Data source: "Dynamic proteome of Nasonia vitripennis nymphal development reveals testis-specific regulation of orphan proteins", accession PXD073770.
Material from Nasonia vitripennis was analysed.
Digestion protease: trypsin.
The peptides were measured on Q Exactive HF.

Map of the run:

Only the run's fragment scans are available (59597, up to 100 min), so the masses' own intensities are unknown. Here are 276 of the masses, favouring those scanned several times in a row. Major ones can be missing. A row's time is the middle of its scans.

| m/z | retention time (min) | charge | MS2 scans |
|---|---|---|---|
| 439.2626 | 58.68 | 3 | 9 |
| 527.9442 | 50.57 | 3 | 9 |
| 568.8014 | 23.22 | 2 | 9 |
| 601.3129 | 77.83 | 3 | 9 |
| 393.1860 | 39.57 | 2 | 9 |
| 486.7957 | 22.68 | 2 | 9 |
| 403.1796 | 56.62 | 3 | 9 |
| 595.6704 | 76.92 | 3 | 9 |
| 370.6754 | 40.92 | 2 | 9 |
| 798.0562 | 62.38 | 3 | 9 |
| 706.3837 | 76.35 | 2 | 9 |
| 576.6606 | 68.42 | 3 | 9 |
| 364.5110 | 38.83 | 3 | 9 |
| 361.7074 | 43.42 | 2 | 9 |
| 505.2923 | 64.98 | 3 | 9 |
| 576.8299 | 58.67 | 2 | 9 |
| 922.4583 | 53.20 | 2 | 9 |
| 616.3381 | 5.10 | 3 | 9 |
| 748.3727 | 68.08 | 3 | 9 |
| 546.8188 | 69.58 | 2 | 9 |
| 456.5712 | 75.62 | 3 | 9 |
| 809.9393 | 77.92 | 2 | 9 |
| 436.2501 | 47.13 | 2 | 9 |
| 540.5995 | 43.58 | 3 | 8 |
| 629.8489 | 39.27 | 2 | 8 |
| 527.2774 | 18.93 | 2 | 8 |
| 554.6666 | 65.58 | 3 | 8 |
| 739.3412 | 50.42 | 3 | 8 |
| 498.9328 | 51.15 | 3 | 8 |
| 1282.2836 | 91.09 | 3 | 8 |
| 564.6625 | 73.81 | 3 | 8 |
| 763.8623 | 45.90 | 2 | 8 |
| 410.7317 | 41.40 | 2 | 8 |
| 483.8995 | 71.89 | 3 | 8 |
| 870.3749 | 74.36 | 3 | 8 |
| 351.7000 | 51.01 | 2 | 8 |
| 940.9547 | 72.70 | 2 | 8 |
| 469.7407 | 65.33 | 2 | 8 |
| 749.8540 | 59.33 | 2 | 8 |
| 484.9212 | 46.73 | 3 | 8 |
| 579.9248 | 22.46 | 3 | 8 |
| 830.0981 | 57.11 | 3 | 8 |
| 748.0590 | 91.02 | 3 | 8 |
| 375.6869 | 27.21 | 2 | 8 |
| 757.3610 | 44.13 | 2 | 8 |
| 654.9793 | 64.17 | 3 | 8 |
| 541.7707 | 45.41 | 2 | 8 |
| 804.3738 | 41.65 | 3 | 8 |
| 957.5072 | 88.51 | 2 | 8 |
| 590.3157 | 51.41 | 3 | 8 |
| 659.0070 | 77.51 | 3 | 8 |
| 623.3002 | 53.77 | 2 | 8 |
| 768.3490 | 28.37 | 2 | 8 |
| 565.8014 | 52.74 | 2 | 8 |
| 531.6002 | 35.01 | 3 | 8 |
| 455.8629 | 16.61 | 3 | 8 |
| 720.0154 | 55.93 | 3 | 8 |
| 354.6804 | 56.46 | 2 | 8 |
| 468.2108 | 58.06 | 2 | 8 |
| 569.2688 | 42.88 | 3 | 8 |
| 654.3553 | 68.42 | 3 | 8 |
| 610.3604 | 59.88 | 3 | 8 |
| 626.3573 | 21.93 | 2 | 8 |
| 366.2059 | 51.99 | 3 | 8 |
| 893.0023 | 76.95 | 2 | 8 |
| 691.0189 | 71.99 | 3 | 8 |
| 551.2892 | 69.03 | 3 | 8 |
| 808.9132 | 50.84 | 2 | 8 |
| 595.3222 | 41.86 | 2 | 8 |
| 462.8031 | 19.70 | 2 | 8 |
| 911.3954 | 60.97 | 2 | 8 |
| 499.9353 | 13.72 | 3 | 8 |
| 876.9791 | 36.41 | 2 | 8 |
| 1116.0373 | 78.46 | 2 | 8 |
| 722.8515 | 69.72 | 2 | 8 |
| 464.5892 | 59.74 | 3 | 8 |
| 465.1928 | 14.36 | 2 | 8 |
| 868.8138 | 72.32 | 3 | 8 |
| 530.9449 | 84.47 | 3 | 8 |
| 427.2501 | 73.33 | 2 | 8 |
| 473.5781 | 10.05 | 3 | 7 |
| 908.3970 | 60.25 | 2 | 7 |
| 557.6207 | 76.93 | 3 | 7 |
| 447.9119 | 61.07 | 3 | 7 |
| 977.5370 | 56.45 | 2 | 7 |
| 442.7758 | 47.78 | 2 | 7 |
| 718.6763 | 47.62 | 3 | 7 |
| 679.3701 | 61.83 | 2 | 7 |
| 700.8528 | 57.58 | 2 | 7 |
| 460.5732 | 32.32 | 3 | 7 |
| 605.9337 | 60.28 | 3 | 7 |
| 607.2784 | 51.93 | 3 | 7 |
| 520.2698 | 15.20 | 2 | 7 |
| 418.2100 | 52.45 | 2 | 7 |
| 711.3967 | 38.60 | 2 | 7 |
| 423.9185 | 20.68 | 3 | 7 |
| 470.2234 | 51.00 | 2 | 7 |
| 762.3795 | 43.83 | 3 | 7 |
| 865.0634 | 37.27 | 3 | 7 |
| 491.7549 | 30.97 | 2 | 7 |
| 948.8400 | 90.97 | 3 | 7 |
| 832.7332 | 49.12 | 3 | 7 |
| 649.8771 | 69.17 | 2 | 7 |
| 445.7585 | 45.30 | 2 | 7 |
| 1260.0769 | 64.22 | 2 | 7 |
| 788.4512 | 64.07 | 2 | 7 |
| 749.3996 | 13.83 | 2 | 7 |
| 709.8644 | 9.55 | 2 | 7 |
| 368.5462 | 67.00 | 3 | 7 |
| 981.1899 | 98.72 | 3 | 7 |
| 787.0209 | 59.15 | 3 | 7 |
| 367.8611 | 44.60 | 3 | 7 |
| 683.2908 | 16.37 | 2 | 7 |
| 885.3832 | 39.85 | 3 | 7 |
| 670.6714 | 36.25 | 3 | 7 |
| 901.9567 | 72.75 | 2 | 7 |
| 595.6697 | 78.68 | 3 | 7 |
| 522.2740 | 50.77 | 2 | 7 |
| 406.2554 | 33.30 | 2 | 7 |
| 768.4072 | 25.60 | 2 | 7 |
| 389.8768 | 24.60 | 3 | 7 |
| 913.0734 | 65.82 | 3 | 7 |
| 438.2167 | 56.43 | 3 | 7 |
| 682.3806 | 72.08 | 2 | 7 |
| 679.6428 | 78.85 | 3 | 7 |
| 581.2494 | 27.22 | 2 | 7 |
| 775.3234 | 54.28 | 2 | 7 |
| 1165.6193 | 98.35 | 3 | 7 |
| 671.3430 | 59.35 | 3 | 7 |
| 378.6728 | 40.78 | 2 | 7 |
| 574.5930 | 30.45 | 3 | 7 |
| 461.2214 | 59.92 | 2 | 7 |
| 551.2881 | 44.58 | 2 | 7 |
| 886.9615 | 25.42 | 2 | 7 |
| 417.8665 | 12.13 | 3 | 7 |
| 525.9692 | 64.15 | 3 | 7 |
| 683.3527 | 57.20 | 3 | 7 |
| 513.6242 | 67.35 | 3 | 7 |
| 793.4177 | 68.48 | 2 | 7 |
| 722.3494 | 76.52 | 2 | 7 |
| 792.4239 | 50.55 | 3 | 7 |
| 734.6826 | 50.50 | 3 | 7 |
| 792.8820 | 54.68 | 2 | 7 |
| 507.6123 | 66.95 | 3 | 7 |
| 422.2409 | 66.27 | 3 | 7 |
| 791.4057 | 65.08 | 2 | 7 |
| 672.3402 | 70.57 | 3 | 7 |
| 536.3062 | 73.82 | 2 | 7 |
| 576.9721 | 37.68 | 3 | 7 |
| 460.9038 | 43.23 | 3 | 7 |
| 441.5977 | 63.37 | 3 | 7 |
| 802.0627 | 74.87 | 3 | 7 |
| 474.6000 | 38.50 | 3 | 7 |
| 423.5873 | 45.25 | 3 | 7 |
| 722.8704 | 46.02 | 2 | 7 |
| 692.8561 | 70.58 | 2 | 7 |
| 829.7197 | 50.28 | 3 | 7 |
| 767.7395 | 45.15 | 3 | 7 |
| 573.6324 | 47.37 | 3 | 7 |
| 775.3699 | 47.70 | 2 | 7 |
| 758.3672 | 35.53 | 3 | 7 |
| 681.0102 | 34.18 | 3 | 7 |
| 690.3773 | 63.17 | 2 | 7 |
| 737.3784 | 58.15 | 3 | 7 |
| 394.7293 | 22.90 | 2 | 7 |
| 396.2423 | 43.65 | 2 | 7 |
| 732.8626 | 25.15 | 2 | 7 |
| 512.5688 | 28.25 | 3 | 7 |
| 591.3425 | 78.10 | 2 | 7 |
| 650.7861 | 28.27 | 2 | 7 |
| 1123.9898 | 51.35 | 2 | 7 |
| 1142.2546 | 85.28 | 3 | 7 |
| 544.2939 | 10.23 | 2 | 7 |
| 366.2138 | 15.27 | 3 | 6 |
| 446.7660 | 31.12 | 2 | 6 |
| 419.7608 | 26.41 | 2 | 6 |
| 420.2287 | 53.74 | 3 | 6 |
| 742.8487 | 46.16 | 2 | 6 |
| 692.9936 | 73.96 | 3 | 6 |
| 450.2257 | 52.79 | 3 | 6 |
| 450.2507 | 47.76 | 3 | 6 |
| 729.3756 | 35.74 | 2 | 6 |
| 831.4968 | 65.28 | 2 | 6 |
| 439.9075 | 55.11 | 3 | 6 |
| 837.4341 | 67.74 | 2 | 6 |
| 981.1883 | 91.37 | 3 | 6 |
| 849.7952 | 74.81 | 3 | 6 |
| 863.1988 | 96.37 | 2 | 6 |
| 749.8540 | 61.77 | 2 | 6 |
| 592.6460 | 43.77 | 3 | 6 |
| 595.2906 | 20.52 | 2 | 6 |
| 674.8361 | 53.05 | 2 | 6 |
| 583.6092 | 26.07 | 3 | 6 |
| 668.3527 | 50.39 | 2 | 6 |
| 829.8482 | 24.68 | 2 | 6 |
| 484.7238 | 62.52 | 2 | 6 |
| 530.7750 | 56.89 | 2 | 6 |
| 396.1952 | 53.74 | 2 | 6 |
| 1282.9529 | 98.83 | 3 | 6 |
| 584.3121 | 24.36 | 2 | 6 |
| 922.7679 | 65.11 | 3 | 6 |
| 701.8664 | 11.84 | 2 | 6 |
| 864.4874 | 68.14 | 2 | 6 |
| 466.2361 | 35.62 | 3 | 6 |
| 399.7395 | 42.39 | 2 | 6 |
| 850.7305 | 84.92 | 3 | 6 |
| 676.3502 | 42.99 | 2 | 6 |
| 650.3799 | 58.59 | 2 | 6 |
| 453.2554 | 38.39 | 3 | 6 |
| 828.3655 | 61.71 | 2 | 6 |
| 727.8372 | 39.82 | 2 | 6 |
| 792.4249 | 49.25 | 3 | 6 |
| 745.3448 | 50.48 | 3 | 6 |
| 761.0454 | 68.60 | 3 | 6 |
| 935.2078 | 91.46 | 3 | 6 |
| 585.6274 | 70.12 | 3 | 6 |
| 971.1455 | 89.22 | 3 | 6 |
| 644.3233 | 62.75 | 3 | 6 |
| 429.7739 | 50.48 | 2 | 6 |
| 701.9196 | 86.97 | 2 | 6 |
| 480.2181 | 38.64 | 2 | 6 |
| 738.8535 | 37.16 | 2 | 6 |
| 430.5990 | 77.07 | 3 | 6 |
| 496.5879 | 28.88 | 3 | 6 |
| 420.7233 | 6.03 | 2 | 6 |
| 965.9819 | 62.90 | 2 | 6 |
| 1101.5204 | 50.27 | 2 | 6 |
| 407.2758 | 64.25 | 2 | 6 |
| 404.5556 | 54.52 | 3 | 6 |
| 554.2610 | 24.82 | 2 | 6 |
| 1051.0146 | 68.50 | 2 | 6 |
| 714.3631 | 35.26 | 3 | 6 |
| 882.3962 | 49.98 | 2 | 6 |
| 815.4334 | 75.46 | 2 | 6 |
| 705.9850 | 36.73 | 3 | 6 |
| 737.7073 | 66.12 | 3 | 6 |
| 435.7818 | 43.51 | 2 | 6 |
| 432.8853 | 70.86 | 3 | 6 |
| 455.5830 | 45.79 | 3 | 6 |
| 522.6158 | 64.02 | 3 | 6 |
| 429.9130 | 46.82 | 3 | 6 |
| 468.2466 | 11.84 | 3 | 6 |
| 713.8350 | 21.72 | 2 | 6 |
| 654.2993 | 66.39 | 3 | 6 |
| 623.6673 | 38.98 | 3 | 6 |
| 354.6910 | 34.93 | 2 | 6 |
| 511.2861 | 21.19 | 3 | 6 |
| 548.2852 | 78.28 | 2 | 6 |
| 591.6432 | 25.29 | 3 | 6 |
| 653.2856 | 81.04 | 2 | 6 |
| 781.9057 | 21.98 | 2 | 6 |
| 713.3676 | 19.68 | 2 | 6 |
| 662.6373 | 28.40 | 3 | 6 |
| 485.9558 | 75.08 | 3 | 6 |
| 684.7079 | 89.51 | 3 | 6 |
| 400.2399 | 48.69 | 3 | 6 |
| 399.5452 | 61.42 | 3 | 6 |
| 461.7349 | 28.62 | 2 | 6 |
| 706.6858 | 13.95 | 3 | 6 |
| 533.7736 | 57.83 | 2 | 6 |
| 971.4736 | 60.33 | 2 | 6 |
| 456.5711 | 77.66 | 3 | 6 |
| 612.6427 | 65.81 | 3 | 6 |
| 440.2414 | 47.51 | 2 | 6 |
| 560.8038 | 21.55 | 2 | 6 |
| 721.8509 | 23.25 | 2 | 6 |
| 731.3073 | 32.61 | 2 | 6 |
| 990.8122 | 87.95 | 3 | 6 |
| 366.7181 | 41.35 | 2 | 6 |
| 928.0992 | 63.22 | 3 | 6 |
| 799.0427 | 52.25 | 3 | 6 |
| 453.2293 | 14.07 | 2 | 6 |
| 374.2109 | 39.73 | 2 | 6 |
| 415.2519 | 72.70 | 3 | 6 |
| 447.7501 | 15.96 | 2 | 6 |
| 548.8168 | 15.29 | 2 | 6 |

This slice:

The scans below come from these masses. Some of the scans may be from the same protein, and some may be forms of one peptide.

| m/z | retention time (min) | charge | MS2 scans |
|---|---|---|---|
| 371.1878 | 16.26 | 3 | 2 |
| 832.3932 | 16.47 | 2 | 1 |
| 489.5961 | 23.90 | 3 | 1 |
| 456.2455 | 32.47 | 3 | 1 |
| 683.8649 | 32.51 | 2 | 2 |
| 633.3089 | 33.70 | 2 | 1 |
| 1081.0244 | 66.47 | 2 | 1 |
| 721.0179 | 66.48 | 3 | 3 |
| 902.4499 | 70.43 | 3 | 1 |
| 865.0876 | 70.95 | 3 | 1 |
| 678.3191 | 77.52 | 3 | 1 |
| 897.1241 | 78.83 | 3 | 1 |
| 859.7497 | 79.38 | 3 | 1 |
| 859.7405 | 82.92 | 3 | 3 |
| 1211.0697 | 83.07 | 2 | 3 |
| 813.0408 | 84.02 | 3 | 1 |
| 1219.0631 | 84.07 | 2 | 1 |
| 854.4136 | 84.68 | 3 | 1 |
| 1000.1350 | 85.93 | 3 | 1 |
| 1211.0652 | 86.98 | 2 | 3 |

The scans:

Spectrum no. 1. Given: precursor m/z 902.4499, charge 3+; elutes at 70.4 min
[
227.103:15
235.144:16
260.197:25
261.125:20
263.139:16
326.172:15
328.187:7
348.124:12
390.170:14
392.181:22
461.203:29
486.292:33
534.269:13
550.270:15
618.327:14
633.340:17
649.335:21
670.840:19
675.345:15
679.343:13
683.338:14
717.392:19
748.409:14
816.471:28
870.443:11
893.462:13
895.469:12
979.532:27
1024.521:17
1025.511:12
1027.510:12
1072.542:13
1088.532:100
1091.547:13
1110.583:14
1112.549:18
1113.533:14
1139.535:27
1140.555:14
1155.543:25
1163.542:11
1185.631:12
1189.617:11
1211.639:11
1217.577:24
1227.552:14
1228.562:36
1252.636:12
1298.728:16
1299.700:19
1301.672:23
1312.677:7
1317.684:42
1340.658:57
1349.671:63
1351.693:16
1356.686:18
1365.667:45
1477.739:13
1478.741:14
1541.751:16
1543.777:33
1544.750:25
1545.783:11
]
Sequences that fit:
1) KRGFEVVYMTEPIDEYVVQQM(+15.99)K | strong
2) KRGFEVVYMTEP(+15.99)IDEYVVQQMK | very weak
The fragments leave the site open.
Source protein: Heat shock protein 83 (A0A7M7GKI1)
Labelled peaks under the best match: y4 550.27; y5 649.34; y6 748.41; y9 1155.54; y11 1365.67; y11++ 683.34; b5 618.33; b6 717.39; b7 816.47; b8 979.53; b9 1110.58; b10 1211.64; b11 1340.66; b11++ 670.84; y11-CH4SO 1301.67; a11 1312.68; internal PID 326.17; internal EVV 328.19; internal EYV 392.18

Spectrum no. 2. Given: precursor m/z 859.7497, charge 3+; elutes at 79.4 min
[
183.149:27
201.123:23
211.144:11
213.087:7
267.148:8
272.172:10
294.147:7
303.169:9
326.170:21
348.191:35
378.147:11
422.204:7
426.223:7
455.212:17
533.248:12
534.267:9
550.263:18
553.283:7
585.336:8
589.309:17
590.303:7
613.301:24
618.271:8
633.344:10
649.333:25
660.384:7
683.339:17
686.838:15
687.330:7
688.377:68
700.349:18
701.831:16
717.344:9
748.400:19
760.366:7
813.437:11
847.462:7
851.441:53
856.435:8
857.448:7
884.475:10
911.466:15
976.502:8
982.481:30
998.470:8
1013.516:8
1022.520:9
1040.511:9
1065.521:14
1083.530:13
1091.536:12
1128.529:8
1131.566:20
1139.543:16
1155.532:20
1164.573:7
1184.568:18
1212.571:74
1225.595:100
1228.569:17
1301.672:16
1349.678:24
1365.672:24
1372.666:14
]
Against scan 1, the neutral mass is about 128.10 Da lighter. Shared peaks include that scan's y4, y5, y6, y9, y11 and y11++. Moved by the same mass: scan 1's b7 to 688.38 (b6 here), b8 to 851.44 (b7 here), b9 to 982.48 (b8 here), b10 to 1083.53 (b9 here), b11 to 1212.57 (b10 here).
Sequences that fit:
1) RGFEVVYMTEPIDEYVVQQM(+15.99)K | very strong
Source protein: Heat shock protein 83 (A0A7M7GKI1)
Labelled peaks: y2 294.15; y3 422.20; y4 550.26; y5 649.33; y6 748.40; y7 911.47; y8 1040.51; y9 1155.53; y11 1365.67; y11++ 683.34; b5 589.31; b6 688.38; b7 851.44; b7++ 426.22; b8 982.48; b9 1083.53; b10 1212.57; y5-CH4SO 585.34; y7-CH4SO 847.46; y8-CH4SO 976.50; y9-CH4SO 1091.54; y11-CH4SO 1301.67; b9-H2O 1065.52; b13-H2O++ 760.37; a6 660.38; a10 1184.57; internal PI-CO 183.15; internal PI 211.14; internal PID 326.17; internal EPID 455.21; internal PIDEYV 717.34

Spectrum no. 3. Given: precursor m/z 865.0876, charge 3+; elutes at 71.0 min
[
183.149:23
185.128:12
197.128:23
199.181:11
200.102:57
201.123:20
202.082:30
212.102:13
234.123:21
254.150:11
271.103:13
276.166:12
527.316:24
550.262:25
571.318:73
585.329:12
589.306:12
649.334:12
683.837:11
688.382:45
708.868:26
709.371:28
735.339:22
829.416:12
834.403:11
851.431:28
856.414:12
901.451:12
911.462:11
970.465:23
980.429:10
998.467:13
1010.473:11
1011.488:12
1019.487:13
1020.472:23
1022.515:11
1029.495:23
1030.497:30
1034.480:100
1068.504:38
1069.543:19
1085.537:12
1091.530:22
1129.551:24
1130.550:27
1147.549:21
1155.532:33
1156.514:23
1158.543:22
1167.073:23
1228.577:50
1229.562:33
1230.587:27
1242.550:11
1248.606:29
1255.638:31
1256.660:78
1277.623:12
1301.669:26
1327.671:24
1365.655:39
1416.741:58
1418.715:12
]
Against scan 2, the neutral mass is about 16.01 Da heavier. Shared peaks include that scan's b5, b6, b7, y4, y5, y7, y9 and y11. Moved by the same mass: that scan's b10 to 1228.58.
Sequences that fit:
1) RGFEVVYM(+15.99)TEPIDEYVVQQM(+15.99)K | strong
Source protein: Heat shock protein 83 (A0A7M7GKI1)
Labelled peaks: y4 550.26; y5 649.33; y7 911.46; y9 1155.53; y11 1365.66; b5 589.31; b6 688.38; b7 851.43; b8 998.47; b10 1228.58; y5-CH4SO 585.33; y8-H2O 1022.52; y9-CH4SO 1091.53; y11-CH4SO 1301.67; b7-NH3 834.40

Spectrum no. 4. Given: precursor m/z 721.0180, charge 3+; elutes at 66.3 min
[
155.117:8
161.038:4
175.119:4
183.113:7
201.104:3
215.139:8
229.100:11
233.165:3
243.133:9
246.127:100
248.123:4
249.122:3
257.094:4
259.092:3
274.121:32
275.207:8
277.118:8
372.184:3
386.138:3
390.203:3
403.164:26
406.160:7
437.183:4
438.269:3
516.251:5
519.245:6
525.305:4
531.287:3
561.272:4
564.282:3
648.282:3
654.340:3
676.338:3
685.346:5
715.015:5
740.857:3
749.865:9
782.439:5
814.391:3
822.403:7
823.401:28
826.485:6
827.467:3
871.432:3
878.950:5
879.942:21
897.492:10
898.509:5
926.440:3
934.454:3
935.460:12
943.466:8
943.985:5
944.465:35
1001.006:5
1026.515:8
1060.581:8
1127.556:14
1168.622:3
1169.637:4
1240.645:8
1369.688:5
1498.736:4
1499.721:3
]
Sequences that fit:
1) C(+57.02)LELFEELTEDKESYKK | very strong
Source protein: Heat shock protein 83 (A0A7M7GKI1)
Labelled peaks: y2 275.21; y3 438.27; y4 525.31; y5 654.34; y6 782.44; y8 1026.52; y9 1127.56; y9++ 564.28; y10 1240.65; y11 1369.69; y11++ 685.35; y12 1498.74; y12++ 749.87; y13++ 823.40; y14++ 879.94; y15++ 944.47; y16++ 1001.01; b2 274.12; b3 403.16; b4 516.25; y11-H2O++ 676.34; y12-H2O++ 740.86; y13-H2O++ 814.39; y14-NH3++ 871.43; y15-H2O++ 935.46; a2 246.13; p-H2O+++ 715.02; internal LT 215.14; internal LE 243.13; internal FE-CO 249.12; internal EE 259.09; internal FE 277.12; internal ELF 390.20; internal FEE 406.16; internal ELFE 519.25

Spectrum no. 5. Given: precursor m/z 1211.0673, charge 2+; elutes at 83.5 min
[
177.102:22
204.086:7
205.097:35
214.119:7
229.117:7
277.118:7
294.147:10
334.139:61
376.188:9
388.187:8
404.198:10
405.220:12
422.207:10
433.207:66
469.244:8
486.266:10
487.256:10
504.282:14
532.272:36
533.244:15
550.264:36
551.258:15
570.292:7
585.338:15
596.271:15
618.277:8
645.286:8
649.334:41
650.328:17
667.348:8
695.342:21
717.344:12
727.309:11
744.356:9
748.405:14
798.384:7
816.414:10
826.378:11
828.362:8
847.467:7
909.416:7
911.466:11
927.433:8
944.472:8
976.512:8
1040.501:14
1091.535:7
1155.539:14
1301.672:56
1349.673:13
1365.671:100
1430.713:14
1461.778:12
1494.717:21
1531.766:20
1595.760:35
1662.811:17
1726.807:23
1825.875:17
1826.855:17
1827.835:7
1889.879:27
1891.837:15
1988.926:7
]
Compared with scan 2, the neutral mass is about 156.11 Da lighter. The peaks in common include scan 2's y3, y4, y5, y6, y7, y8, y9 and y11. Moved by the same mass: scan 2's b5 to 433.21 (b4 here), b6 to 532.27 (b5 here), b7 to 695.34 (b6 here), b8 to 826.38 (b7 here), b9 to 927.43 (b8 here).
Sequences that fit:
1) GFEVVYMTEPIDEYVVQQM(+15.99)K | very strong
Source protein: Heat shock protein 83 (A0A7M7GKI1)
Labelled peaks: y2 294.15; y3 422.21; y4 550.26; y5 649.33; y6 748.41; y7 911.47; y8 1040.50; y9 1155.54; y11 1365.67; y12 1494.72; y13 1595.76; y13++ 798.38; y14 1726.81; y15 1889.88; y16 1988.93; b2 205.10; b3 334.14; b4 433.21; b5 532.27; b6 695.34; b7 826.38; b8 927.43; y2-NH3 277.12; y3-H2O 404.20; y4-CH4SO 486.27; y4-NH3 533.24; y5-CH4SO 585.34; y7-CH4SO 847.47; y8-CH4SO 976.51; y9-CH4SO 1091.54; y11-CH4SO 1301.67; y12-CH4SO 1430.71; y13-CH4SO 1531.77; y14-CH4SO 1662.81; y15-CH4SO 1825.88; b8-H2O 909.42; a2 177.10; a5 504.28; a6 667.35; internal EV 229.12; internal FEV 376.19; internal PIDEY 618.28; internal PIDEYV 717.34

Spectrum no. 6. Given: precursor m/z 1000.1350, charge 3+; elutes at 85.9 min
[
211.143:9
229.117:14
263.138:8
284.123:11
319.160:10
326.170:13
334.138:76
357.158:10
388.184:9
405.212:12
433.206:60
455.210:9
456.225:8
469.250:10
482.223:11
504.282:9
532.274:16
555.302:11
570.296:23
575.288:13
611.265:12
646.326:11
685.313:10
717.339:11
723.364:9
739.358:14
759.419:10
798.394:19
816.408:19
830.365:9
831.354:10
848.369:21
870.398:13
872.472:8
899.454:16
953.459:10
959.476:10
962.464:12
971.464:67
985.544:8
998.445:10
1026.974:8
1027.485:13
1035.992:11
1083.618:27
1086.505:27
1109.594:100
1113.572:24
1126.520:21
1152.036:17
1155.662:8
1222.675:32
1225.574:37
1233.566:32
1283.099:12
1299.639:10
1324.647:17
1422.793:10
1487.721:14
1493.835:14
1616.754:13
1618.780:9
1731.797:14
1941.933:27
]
Sequences that fit:
1) GFEVVYMTEPIDEYVVQQMKEYDGK picked at isotope +1 | very strong
Source protein: Heat shock protein 83 (A0A7M7GKI1)
Labelled peaks: y3 319.16; y4 482.22; y5 611.27; y6 739.36; y7 870.40; y8 998.45; y9 1126.52; y10 1225.57; y11 1324.65; y12 1487.72; y13 1616.75; y14 1731.80; y16 1941.93; y16++ 971.46; y17++ 1035.99; y18++ 1086.51; y19++ 1152.04; y20++ 1233.57; y21++ 1283.10; b3 334.14; b4 433.21; b5 532.27; y16-H2O++ 962.46; y17-H2O++ 1026.97; y17-NH3++ 1027.49; a4 405.21; a5 504.28; internal PI 211.14; internal EV 229.12; internal VY 263.14; internal PID 326.17; internal EPID 455.21; internal PIDEYV 717.34

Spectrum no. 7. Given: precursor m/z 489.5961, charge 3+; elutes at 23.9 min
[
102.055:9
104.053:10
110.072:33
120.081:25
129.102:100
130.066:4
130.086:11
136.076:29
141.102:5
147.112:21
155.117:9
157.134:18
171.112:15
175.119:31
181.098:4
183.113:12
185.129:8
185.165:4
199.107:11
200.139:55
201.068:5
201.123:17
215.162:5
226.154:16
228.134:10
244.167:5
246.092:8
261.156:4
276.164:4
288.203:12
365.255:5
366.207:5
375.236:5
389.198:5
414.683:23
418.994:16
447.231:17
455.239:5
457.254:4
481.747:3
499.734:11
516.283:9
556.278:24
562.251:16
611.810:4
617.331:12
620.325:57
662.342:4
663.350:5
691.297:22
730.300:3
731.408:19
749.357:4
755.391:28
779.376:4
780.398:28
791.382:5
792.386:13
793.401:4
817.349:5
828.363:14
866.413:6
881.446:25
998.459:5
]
Sequences that fit:
1) NIKLGIHEDSANR | very strong
Source protein: Heat shock protein 83 (A0A7M7GKI1)
Labelled peaks: y1 175.12; y4 447.23; y5 562.25; y6 691.30; y7 828.36; y7++ 414.68; y9 998.46; y9++ 499.73; y10++ 556.28; y11++ 620.33; b2 228.13; y11-NH3++ 611.81; b4-H2O++ 226.15; a2 200.14; imm E 102.06; imm H 110.07

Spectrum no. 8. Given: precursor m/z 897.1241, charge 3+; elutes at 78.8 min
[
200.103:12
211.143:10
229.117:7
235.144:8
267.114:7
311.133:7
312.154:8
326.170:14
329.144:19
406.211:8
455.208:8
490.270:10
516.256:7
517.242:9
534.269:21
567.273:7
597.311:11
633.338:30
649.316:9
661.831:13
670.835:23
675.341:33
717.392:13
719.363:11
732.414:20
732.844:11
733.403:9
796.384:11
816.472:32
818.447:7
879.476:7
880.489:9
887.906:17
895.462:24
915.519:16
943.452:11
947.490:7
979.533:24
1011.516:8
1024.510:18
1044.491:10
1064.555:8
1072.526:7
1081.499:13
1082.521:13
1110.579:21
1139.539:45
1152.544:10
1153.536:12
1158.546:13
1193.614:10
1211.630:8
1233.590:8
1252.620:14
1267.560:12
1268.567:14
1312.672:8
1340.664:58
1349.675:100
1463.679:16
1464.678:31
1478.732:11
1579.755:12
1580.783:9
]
Relative to scan 1, this peptide measures about 15.98 Da lighter. The peaks in common include that scan's b7, b8, b9, b10, b11 and b11++. Shifted by that mass, divided by the ion's charge: that scan's y11 to 1349.68, y11++ to 675.34.
Sequences that fit:
1) KRGFEVVYMTEPIDEYVVQQMK | strong
Source protein: Heat shock protein 83 (A0A7M7GKI1)
Labelled peaks: y3 406.21; y4 534.27; y5 633.34; y7 895.46; y8 1024.51; y9 1139.54; y10 1252.62; y11 1349.68; y11++ 675.34; y13 1579.76; b7 816.47; b8 979.53; b8++ 490.27; b9 1110.58; b10 1211.63; b11 1340.66; b11++ 670.84; b12++ 719.36; y4-H2O 516.26; y4-NH3 517.24; b10-H2O 1193.61; b10-H2O++ 597.31; b11-H2O++ 661.83; a11 1312.67; internal PI 211.14; internal EV 229.12; internal PID 326.17

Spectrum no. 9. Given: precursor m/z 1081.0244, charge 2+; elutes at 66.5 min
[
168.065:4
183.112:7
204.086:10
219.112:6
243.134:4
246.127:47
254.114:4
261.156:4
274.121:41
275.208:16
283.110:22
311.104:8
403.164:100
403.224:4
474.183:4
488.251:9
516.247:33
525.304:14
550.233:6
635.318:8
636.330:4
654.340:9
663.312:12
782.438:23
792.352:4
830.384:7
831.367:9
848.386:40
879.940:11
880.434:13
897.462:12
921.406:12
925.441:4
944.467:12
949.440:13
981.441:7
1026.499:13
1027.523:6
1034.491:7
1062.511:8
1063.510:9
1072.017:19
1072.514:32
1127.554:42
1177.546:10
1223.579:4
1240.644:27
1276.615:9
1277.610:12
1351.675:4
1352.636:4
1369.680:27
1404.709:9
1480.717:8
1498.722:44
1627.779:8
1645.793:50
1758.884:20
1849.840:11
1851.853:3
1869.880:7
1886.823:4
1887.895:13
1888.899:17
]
Same neutral mass as scan 4, at another charge and at about the same time. Recurring here: that scan's y6, y8, y9, y10, y11, y12, y14++ and y15++.
Sequences that fit:
1) C(+57.02)LELFEELTEDKESYKK | very strong
Source protein: Heat shock protein 83 (A0A7M7GKI1)
Labelled peaks: y2 275.21; y4 525.30; y5 654.34; y6 782.44; y7 897.46; y8 1026.50; y9 1127.55; y10 1240.64; y11 1369.68; y12 1498.72; y13 1645.79; y14 1758.88; y14++ 879.94; y15 1887.90; y15++ 944.47; b2 274.12; b3 403.16; b4 516.25; b5 663.31; b6 792.35; b7 921.41; b8 1034.49; b15 1886.82; y5-H2O 636.33; y7-NH3 880.43; y11-H2O 1351.68; y11-NH3 1352.64; y12-H2O 1480.72; y13-H2O 1627.78; y15-H2O 1869.88; a2 246.13; a4 488.25; a5 635.32; p-H2O++ 1072.02; p-NH3++ 1072.51; internal LE 243.13; y15 isotope 1888.90

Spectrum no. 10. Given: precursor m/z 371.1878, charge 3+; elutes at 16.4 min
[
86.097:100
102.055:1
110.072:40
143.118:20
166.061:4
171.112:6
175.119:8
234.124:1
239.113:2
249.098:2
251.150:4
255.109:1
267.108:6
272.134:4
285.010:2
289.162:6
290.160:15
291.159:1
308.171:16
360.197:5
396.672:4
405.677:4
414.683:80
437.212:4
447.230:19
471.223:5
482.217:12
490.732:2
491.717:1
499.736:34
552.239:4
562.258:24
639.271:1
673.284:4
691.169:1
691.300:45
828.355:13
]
Compared with scan 7, this peptide measures about 355.22 Da lighter. The peaks in common include scan 7's y1, y4, y5, y6, y7, y7++ and y9++.
Sequences that fit:
1) LGIHEDSANR | very strong
Source protein: Heat shock protein 83 (A0A7M7GKI1)
Labelled peaks: y1 175.12; y2 289.16; y3 360.20; y4 447.23; y5 562.26; y6 691.30; y7 828.36; y7++ 414.68; y8++ 471.22; y9++ 499.74; b2 171.11; y2-NH3 272.13; y6-H2O 673.28; y7-H2O++ 405.68; y9-H2O++ 490.73; a2 143.12; internal HE-CO 239.11; internal HE-H2O 249.10; internal IH 251.15; internal HE 267.11; internal GIH 308.17; internal GIHE 437.21; imm L/I 86.10; imm E 102.06; imm H 110.07

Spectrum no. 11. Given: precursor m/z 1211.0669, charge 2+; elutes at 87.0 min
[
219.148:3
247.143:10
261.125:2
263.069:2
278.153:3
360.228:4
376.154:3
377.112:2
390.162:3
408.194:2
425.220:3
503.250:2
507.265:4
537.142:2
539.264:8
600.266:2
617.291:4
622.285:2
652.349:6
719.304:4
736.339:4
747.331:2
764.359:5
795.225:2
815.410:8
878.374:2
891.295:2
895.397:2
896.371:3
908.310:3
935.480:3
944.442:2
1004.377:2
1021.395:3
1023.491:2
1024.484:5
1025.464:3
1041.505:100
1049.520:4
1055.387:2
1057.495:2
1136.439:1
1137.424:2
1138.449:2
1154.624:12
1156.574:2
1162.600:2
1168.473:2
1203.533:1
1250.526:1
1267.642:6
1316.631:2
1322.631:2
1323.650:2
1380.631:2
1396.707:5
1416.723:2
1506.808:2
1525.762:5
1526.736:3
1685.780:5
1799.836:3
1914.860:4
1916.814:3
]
Sequences that fit:
1) VFIM(+15.99)DNC(+57.02)EELIPEYLNFMK | very strong
Source protein: Heat shock protein 83 (A0A7M7GKI1)
Labelled peaks: y2 278.15; y3 425.22; y4 539.26; y5 652.35; y6 815.41; y7 944.44; y8 1041.51; y11 1396.71; y12 1525.76; y13 1685.78; y14 1799.84; y15 1914.86; b2 247.14; b3 360.23; b4 507.27; b5 622.29; b6 736.34; b7 896.37; b11 1380.63; y2-NH3 261.13; y3-NH3 408.19; y8-H2O 1023.49; y8-NH3 1024.48; b6-NH3 719.30; b9-H2O 1136.44; b9-NH3 1137.42; b10-CH4SO 1203.53; a2 219.15; internal M(+15.99)D 263.07; internal IM(+15.99)D 376.15; internal M(+15.99)DN 377.11; internal PEY 390.16; internal IPEY 503.25; internal M(+15.99)DNC(+57.02) 537.14; internal PEYLN 617.29; internal PEYLNF 764.36

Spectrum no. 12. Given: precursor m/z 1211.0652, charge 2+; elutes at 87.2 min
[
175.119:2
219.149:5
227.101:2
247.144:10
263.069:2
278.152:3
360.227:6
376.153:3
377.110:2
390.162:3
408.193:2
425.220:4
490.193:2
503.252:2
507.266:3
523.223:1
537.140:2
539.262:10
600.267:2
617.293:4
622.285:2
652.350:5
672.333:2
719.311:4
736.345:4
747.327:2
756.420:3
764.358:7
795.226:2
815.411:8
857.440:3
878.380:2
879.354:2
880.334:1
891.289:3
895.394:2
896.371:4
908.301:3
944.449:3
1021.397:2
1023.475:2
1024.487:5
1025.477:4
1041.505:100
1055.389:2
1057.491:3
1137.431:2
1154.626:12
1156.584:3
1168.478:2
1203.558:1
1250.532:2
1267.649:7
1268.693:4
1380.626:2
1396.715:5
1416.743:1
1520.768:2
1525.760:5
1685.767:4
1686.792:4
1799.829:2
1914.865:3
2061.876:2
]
The same precursor as scan 11 and at about the same time. The peaks in common include that scan's y6, y7, y8, y11, y12, y13, y14 and y15.
Sequences that fit:
1) VFIM(+15.99)DNC(+57.02)EELIPEYLNFMK | very strong
Source protein: Heat shock protein 83 (A0A7M7GKI1)
Labelled peaks: y2 278.15; y3 425.22; y4 539.26; y5 652.35; y6 815.41; y7 944.45; y8 1041.51; y11 1396.72; y12 1525.76; y13 1685.77; y14 1799.83; y15 1914.87; y16 2061.88; b2 247.14; b3 360.23; b4 507.27; b5 622.29; b7 896.37; b11 1380.63; y3-NH3 408.19; y8-NH3 1024.49; b6-CH4SO 672.33; b6-NH3 719.31; b9-NH3 1137.43; a2 219.15; internal PE 227.10; internal M(+15.99)D 263.07; internal IM(+15.99)D 376.15; internal M(+15.99)DN 377.11; internal PEY 390.16; internal IM(+15.99)DN 490.19; internal IPEY 503.25; internal FIM(+15.99)D 523.22; internal M(+15.99)DNC(+57.02) 537.14; internal PEYLN 617.29; internal PEYLNF 764.36

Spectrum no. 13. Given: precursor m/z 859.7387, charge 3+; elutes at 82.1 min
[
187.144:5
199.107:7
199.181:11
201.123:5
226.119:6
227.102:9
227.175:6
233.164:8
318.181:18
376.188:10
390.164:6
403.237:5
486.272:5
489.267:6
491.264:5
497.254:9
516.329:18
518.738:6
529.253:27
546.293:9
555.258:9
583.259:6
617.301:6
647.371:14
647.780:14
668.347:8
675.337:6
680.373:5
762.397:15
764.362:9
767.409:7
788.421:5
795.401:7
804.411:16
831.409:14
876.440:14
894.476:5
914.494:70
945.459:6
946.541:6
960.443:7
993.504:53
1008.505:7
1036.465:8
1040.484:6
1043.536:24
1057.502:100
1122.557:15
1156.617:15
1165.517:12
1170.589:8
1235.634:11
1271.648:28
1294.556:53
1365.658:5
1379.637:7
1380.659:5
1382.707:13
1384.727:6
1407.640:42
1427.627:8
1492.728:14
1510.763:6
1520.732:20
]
Sequences that fit:
1) RVFIMDNC(+57.02)EELIPEYLNFM(+15.99)K | strong
Source protein: Heat shock protein 83 (A0A7M7GKI1)
Labelled peaks: y4 555.26; y5 668.35; y6 831.41; y7 960.44; y8 1057.50; y8++ 529.25; y9 1170.59; b4 516.33; b5 647.37; b6 762.40; b7 876.44; b8 1036.47; b8++ 518.74; b9 1165.52; b9++ 583.26; b10 1294.56; b10++ 647.78; b11 1407.64; b12 1520.73; y4-CH4SO 491.26; y6-CH4SO 767.41; y8-CH4SO 993.50; y8-NH3 1040.48; y8-CH4SO++ 497.25; a11 1379.64; a12 1492.73; internal PE-CO 199.11; internal LI-CO 199.18; internal PE 227.10; internal LI 227.18; internal PEY 390.16; internal PEYLNF 764.36

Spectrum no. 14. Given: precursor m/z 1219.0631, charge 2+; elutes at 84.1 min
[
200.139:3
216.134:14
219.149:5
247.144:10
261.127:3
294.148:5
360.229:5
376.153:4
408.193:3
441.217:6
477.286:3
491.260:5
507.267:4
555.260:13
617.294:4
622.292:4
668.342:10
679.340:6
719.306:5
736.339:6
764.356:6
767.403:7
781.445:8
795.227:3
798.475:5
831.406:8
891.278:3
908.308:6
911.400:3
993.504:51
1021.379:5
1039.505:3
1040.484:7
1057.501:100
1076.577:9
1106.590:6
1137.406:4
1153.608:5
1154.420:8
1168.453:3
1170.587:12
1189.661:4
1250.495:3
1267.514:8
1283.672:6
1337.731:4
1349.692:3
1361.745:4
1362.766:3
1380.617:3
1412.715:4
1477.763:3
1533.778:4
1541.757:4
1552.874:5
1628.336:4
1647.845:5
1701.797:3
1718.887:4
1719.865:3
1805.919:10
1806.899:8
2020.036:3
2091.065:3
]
Against scan 11, the neutral mass is about 15.99 Da heavier. Shared peaks include that scan's b2, b3, b4, b5, b6 and b11. Moved by the same mass: scan 11's y2 to 294.15, y3 to 441.22, y4 to 555.26, y5 to 668.34, y6 to 831.41.
Sequences that fit:
1) VFIM(+15.99)DNC(+57.02)EELIPEYLNFM(+15.99)K | very strong
Source protein: Heat shock protein 83 (A0A7M7GKI1)
Labelled peaks: y2 294.15; y3 441.22; y4 555.26; y5 668.34; y6 831.41; y8 1057.50; y9 1170.59; y10 1283.67; y11 1412.72; y12 1541.76; y13 1701.80; b2 247.14; b3 360.23; b4 507.27; b5 622.29; b6 736.34; b11 1380.62; y4-CH4SO 491.26; y8-CH4SO 993.50; y8-NH3 1040.48; y9-CH4SO 1106.59; y12-CH4SO 1477.76; b6-NH3 719.31; b10-NH3 1250.50; a2 219.15; internal IM(+15.99) 261.13; internal IM(+15.99)D 376.15; internal FIM(+15.99) 408.19; internal PEYLN 617.29; internal PEYLNF 764.36

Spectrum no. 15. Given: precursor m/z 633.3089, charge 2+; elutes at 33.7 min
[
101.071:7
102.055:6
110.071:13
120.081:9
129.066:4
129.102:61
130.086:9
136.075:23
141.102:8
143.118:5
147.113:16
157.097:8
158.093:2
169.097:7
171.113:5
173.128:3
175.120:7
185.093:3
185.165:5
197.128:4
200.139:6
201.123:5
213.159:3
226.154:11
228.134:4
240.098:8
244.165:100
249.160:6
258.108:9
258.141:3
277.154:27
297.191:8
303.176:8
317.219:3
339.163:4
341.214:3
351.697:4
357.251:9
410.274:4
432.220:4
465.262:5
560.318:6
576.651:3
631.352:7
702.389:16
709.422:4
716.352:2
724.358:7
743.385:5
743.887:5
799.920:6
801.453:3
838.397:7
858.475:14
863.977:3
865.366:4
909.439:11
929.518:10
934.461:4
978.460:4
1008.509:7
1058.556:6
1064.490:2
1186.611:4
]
Sequences that fit:
1) EQVANSSFVER | strong
Source protein: Heat shock protein 83 (A0A7M7GKI1)
Labelled peaks: y1 175.12; y6 724.36; y7 838.40; y8 909.44; y9 1008.51; b2 258.11; y1-NH3 158.09; b2-H2O 240.10; b3-H2O 339.16; a1 102.06; imm Q 101.07; imm F 120.08

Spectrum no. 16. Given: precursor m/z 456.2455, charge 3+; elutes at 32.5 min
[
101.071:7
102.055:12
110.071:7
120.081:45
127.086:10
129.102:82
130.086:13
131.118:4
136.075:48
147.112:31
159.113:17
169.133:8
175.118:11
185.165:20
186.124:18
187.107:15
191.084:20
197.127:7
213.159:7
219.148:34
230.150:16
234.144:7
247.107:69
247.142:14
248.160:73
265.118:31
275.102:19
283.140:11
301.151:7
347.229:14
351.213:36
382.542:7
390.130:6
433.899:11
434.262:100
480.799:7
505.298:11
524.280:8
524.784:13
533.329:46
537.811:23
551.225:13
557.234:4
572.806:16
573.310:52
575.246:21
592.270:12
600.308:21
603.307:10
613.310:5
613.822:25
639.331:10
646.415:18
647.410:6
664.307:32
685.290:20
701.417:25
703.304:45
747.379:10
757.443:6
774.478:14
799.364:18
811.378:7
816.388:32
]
Sequences that fit:
1) EYDGKQLVSVTK | very strong
Source protein: Heat shock protein 83 (A0A7M7GKI1)
Labelled peaks: y1 147.11; y2 248.16; y3 347.23; y4 434.26; y5 533.33; y6 646.42; y7 774.48; y10++ 537.81; y1-H2O 129.10; y1-NH3 130.09; y2-H2O 230.15; y7-NH3 757.44; b2-H2O 275.10; b3-H2O 390.13; b5-H2O 575.25; b6-H2O 703.30; b7-H2O 816.39; a1 102.06; a2 265.12; internal VS-CO 159.11; internal LV-CO 185.17; internal GK 186.12; internal VS 187.11; internal LV 213.16; internal DGK 301.15; imm Q 101.07; imm Y 136.08

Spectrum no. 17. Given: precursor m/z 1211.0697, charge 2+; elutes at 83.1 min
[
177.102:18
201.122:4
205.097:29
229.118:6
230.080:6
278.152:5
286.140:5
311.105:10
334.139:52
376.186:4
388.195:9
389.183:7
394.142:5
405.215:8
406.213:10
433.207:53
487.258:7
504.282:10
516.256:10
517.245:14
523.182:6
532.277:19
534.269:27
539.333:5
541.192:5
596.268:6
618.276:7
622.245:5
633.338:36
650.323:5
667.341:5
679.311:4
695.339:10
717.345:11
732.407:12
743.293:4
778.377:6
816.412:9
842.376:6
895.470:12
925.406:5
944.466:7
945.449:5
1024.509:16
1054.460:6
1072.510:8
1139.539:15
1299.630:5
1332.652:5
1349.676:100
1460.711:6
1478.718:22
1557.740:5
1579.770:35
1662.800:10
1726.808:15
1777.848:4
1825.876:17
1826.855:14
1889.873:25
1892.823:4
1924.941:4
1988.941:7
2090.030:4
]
Same precursor as scan 5 and at about the same time. A modification may sit on another residue here, which would move the fragments between the two sites. The peaks in common include that scan's b2, b3, b4, b5, b6, y14, y15 and y16.
Sequences that fit:
1) GFEVVYM(+15.99)TEPIDEYVVQQMK | very strong
Source protein: Heat shock protein 83 (A0A7M7GKI1)
Labelled peaks: y2 278.15; y3 406.21; y4 534.27; y5 633.34; y6 732.41; y7 895.47; y8 1024.51; y9 1139.54; y11 1349.68; y12 1478.72; y13 1579.77; y14 1726.81; y15 1889.87; y16 1988.94; b2 205.10; b3 334.14; b4 433.21; b5 532.28; b6 695.34; b7 842.38; y3-NH3 389.18; y4-H2O 516.26; y4-NH3 517.25; y11-NH3 1332.65; y12-H2O 1460.71; y14-CH4SO 1662.80; y15-CH4SO 1825.88; y16-CH4SO 1924.94; b7-CH4SO 778.38; b8-H2O 925.41; b9-H2O 1054.46; a2 177.10; a4 405.22; a5 504.28; a6 667.34; internal EV-CO 201.12; internal EV 229.12; internal YM(+15.99) 311.11; internal FEV 376.19; internal PIDEY 618.28; internal PIDEYV 717.35

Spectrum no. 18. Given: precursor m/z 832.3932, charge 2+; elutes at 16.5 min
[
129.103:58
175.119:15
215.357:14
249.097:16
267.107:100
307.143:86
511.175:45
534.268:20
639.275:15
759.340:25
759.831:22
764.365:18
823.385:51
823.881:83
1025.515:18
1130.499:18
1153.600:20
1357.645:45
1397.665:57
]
Sequences that fit:
1) HEEDKSKFENLC(+57.02)K | very strong
Source protein: Heat shock protein 83 (A0A7M7GKI1)
Labelled peaks: y2 307.14; y4 534.27; y8 1025.52; y9 1153.60; y11 1397.67; b2 267.11; b4 511.18; b5 639.28; b9 1130.50; b11 1357.65; b12++ 759.34; y1-H2O 129.10; b2-H2O 249.10; p-H2O++ 823.39; p-NH3++ 823.88

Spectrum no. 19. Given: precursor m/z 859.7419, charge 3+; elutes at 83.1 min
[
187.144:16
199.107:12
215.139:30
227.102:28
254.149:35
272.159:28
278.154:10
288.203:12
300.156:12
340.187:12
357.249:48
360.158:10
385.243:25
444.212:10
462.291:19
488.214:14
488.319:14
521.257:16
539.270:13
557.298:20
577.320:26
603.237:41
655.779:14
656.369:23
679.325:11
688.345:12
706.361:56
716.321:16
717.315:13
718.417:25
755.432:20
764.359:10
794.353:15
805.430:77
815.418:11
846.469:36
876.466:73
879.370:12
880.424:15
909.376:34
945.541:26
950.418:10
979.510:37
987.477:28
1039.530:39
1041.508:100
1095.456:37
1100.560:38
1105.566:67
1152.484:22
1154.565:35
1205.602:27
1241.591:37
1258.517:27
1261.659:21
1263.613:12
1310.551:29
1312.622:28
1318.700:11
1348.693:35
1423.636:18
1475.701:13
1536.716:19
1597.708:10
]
Sequences that fit:
1) KVIFTMC(+57.02)VPEIYWDDC(+57.02)LQMK picked at isotope +1 | strong
Labelled peaks: y2 278.15; y5 679.33; y6 794.35; y7 909.38; y8 1095.46; y9 1258.52; y12 1597.71; b4 488.32; b8 979.51; b10 1205.60; b11 1318.70

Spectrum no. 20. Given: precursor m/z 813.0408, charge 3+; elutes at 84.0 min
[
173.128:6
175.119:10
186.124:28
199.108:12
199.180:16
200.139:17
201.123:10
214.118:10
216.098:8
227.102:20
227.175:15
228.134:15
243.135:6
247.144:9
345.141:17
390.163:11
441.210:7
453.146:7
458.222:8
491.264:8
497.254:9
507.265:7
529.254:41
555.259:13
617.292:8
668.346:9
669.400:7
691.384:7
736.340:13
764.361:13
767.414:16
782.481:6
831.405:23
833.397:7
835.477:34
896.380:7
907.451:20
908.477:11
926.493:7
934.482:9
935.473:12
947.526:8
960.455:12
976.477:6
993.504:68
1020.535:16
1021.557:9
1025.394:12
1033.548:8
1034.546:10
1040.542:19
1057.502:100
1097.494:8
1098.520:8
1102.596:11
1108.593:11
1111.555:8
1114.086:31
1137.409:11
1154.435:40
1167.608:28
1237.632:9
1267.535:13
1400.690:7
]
The same neutral mass as scan 14, in a different charge state and at about the same time. The peaks in common include scan 14's b2, b4, b6, y3, y4, y5, y6 and y8.
Sequences that fit:
1) VFIM(+15.99)DNC(+57.02)EELIPEYLNFM(+15.99)K | very strong
Source protein: Heat shock protein 83 (A0A7M7GKI1)
Labelled peaks: y3 441.21; y4 555.26; y5 668.35; y6 831.41; y7 960.46; y8 1057.50; y8++ 529.25; b2 247.14; b4 507.27; b6 736.34; b7 896.38; b8 1025.39; b9 1154.44; b10 1267.54; y4-CH4SO 491.26; y8-CH4SO 993.50; y8-CH4SO++ 497.25; b9-NH3 1137.41; internal PEY 390.16; internal PEYLN 617.29; internal PEYLNF 764.36
Probably co-isolated: LLYEC(+57.02)IPMAYIIK (2+, m/z 813.94): b2 227.18; y7 835.48; y9 1108.59; y10 1237.63; y11 1400.69

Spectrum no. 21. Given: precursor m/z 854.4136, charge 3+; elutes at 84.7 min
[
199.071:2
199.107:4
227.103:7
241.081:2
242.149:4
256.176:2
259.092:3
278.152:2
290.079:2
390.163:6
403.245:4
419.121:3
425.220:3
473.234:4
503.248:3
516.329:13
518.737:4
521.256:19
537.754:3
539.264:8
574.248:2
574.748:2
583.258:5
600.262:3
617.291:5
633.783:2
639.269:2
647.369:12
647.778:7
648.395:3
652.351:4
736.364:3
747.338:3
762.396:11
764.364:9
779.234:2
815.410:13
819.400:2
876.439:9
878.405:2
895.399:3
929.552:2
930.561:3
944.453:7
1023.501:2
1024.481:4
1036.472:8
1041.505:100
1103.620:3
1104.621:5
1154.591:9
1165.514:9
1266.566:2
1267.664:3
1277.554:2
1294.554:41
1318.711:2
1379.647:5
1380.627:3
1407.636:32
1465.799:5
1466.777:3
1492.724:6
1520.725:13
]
Relative to scan 13, this peptide measures about 15.98 Da lighter. Shared peaks include scan 13's b8, b8++, b9, b9++, b10, b10++, b11 and b12. Shifted by that mass, divided by the ion's charge: that scan's y7 to 944.45, y8 to 1041.51, y8++ to 521.26, y9 to 1154.59.
Sequences that fit:
1) RVFIMDNC(+57.02)EELIPEYLNFMK | very strong
Source protein: Heat shock protein 83 (A0A7M7GKI1)
Labelled peaks: y2 278.15; y3 425.22; y4 539.26; y5 652.35; y6 815.41; y7 944.45; y8 1041.51; y8++ 521.26; y9 1154.59; y10 1267.66; b2 256.18; b3 403.25; b4 516.33; b5 647.37; b6 762.40; b7 876.44; b8 1036.47; b8++ 518.74; b9 1165.51; b9++ 583.26; b10 1294.55; b10++ 647.78; b11 1407.64; b12 1520.73; y8-H2O 1023.50; y8-NH3 1024.48; b9-H2O++ 574.25; b9-NH3++ 574.75; b10-NH3++ 639.27; a10 1266.57; a11 1379.65; a12 1492.72; internal PE-CO 199.11; internal PE 227.10; internal EE-H2O 241.08; internal EE 259.09; internal C(+57.02)E 290.08; internal PEY 390.16; internal C(+57.02)EE 419.12; internal IPEY 503.25; internal PEYLN 617.29; internal PEYLNF 764.36

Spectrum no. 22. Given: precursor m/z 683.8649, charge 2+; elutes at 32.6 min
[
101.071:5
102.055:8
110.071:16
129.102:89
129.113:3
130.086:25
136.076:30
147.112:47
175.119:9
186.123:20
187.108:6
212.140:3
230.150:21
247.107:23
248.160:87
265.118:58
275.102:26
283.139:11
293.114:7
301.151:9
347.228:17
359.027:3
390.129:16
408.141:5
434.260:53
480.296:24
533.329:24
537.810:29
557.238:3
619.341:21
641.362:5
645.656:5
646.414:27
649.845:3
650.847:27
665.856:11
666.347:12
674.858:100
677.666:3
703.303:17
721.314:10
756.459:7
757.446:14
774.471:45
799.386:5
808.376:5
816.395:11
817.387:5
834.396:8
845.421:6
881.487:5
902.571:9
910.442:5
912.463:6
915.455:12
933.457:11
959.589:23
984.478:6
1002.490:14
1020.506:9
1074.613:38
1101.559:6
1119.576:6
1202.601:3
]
The same neutral mass as scan 16, at another charge and at about the same time. Shared peaks include that scan's y1, y2, y3, y4, y5, y6, y7 and y10++.
Sequences that fit:
1) EYDGKQLVSVTK | very strong
Source protein: Heat shock protein 83 (A0A7M7GKI1)
Labelled peaks: y1 147.11; y2 248.16; y3 347.23; y4 434.26; y5 533.33; y6 646.41; y7 774.47; y8 902.57; y9 959.59; y9++ 480.30; y10 1074.61; y10++ 537.81; y11++ 619.34; b2 293.11; b3 408.14; b6 721.31; b7 834.40; b8 933.46; b9 1020.51; b10 1119.58; y1-H2O 129.10; y1-NH3 130.09; y2-H2O 230.15; y7-H2O 756.46; y7-NH3 757.45; b2-H2O 275.10; b3-H2O 390.13; b6-H2O 703.30; b7-H2O 816.40; b8-H2O 915.46; b9-H2O 1002.49; b10-H2O 1101.56; b11-H2O 1202.60; a1 102.06; a2 265.12; p-H2O++ 674.86; internal GK 186.12; internal VS 187.11; internal DGK 301.15; imm Q 101.07; imm Y 136.08

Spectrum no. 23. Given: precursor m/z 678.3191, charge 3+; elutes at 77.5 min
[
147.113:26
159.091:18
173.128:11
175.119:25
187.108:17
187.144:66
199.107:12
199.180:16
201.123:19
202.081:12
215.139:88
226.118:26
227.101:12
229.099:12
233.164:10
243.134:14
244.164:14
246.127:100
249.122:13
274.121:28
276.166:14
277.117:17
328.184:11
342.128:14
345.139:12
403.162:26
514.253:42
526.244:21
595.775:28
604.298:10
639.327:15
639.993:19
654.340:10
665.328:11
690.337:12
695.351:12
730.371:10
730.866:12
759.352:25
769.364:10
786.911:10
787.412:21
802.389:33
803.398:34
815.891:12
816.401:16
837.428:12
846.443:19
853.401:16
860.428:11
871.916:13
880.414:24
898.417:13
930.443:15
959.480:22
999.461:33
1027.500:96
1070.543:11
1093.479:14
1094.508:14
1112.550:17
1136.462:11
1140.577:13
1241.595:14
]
Relative to scan 4, this peptide measures about 128.10 Da lighter. Shared peaks include that scan's b2 and b3. Moved by the same mass: scan 4's y2 to 147.11 (y1 here), y5 to 526.24 (y4 here), y6 to 654.34 (y5 here), y8 to 898.42 (y7 here), y9 to 999.46 (y8 here).
Sequences that fit:
1) C(+57.02)LELFEELTEDKESYK | very strong
Source protein: Heat shock protein 83 (A0A7M7GKI1)
Labelled peaks: y1 147.11; y3++ 199.11; y4 526.24; y5 654.34; y6 769.36; y7 898.42; y8 999.46; y9 1112.55; y10 1241.60; y12++ 759.35; y13++ 815.89; y14++ 880.41; b2 274.12; b3 403.16; y14-NH3++ 871.92; a2 246.13

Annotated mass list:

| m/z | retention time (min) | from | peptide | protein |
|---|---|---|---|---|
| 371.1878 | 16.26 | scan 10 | LGIHEDSANR | Heat shock protein 83 (A0A7M7GKI1) |
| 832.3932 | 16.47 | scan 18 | HEEDKSKFENLC(+57.02)K | Heat shock protein 83 (A0A7M7GKI1) |
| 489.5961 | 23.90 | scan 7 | NIKLGIHEDSANR | Heat shock protein 83 (A0A7M7GKI1) |
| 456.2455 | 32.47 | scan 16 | EYDGKQLVSVTK | Heat shock protein 83 (A0A7M7GKI1) |
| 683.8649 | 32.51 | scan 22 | EYDGKQLVSVTK | Heat shock protein 83 (A0A7M7GKI1) |
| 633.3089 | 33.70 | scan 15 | EQVANSSFVER | Heat shock protein 83 (A0A7M7GKI1) |
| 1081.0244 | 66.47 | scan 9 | C(+57.02)LELFEELTEDKESYKK | Heat shock protein 83 (A0A7M7GKI1) |
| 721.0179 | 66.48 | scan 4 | C(+57.02)LELFEELTEDKESYKK | Heat shock protein 83 (A0A7M7GKI1) |
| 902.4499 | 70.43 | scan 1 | KRGFEVVYMTEPIDEYVVQQM(+15.99)K (site uncertain) | Heat shock protein 83 (A0A7M7GKI1) |
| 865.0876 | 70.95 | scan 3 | RGFEVVYM(+15.99)TEPIDEYVVQQM(+15.99)K | Heat shock protein 83 (A0A7M7GKI1) |
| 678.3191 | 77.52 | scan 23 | C(+57.02)LELFEELTEDKESYK | Heat shock protein 83 (A0A7M7GKI1) |
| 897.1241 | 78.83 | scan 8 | KRGFEVVYMTEPIDEYVVQQMK | Heat shock protein 83 (A0A7M7GKI1) |
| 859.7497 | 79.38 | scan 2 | RGFEVVYMTEPIDEYVVQQM(+15.99)K | Heat shock protein 83 (A0A7M7GKI1) |
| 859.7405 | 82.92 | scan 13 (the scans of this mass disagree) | RVFIMDNC(+57.02)EELIPEYLNFM(+15.99)K | Heat shock protein 83 (A0A7M7GKI1) |
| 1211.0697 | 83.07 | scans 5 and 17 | GFEVVYM(+15.99)TEPIDEYVVQQMK | Heat shock protein 83 (A0A7M7GKI1) |
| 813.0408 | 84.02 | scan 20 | VFIM(+15.99)DNC(+57.02)EELIPEYLNFM(+15.99)K | Heat shock protein 83 (A0A7M7GKI1) |
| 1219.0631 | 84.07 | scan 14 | VFIM(+15.99)DNC(+57.02)EELIPEYLNFM(+15.99)K | Heat shock protein 83 (A0A7M7GKI1) |
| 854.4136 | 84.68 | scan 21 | RVFIMDNC(+57.02)EELIPEYLNFMK | Heat shock protein 83 (A0A7M7GKI1) |
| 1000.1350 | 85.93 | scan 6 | GFEVVYMTEPIDEYVVQQMKEYDGK picked at isotope +1 | Heat shock protein 83 (A0A7M7GKI1) |
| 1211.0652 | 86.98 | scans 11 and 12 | VFIM(+15.99)DNC(+57.02)EELIPEYLNFMK | Heat shock protein 83 (A0A7M7GKI1) |

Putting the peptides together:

- Scans 1, 2, 3, 4, 5, 6, 7, 8, 9, 10, 11, 12, 13, 14, 15, 16, 17, 18, 20, 21, 22 and 23: 13 peptides of Heat shock protein 83 (A0A7M7GKI1). These scans cover residues 359-378, 412-428, 436-448, 492-502, 505-538 and 553-565 of its 723 residues.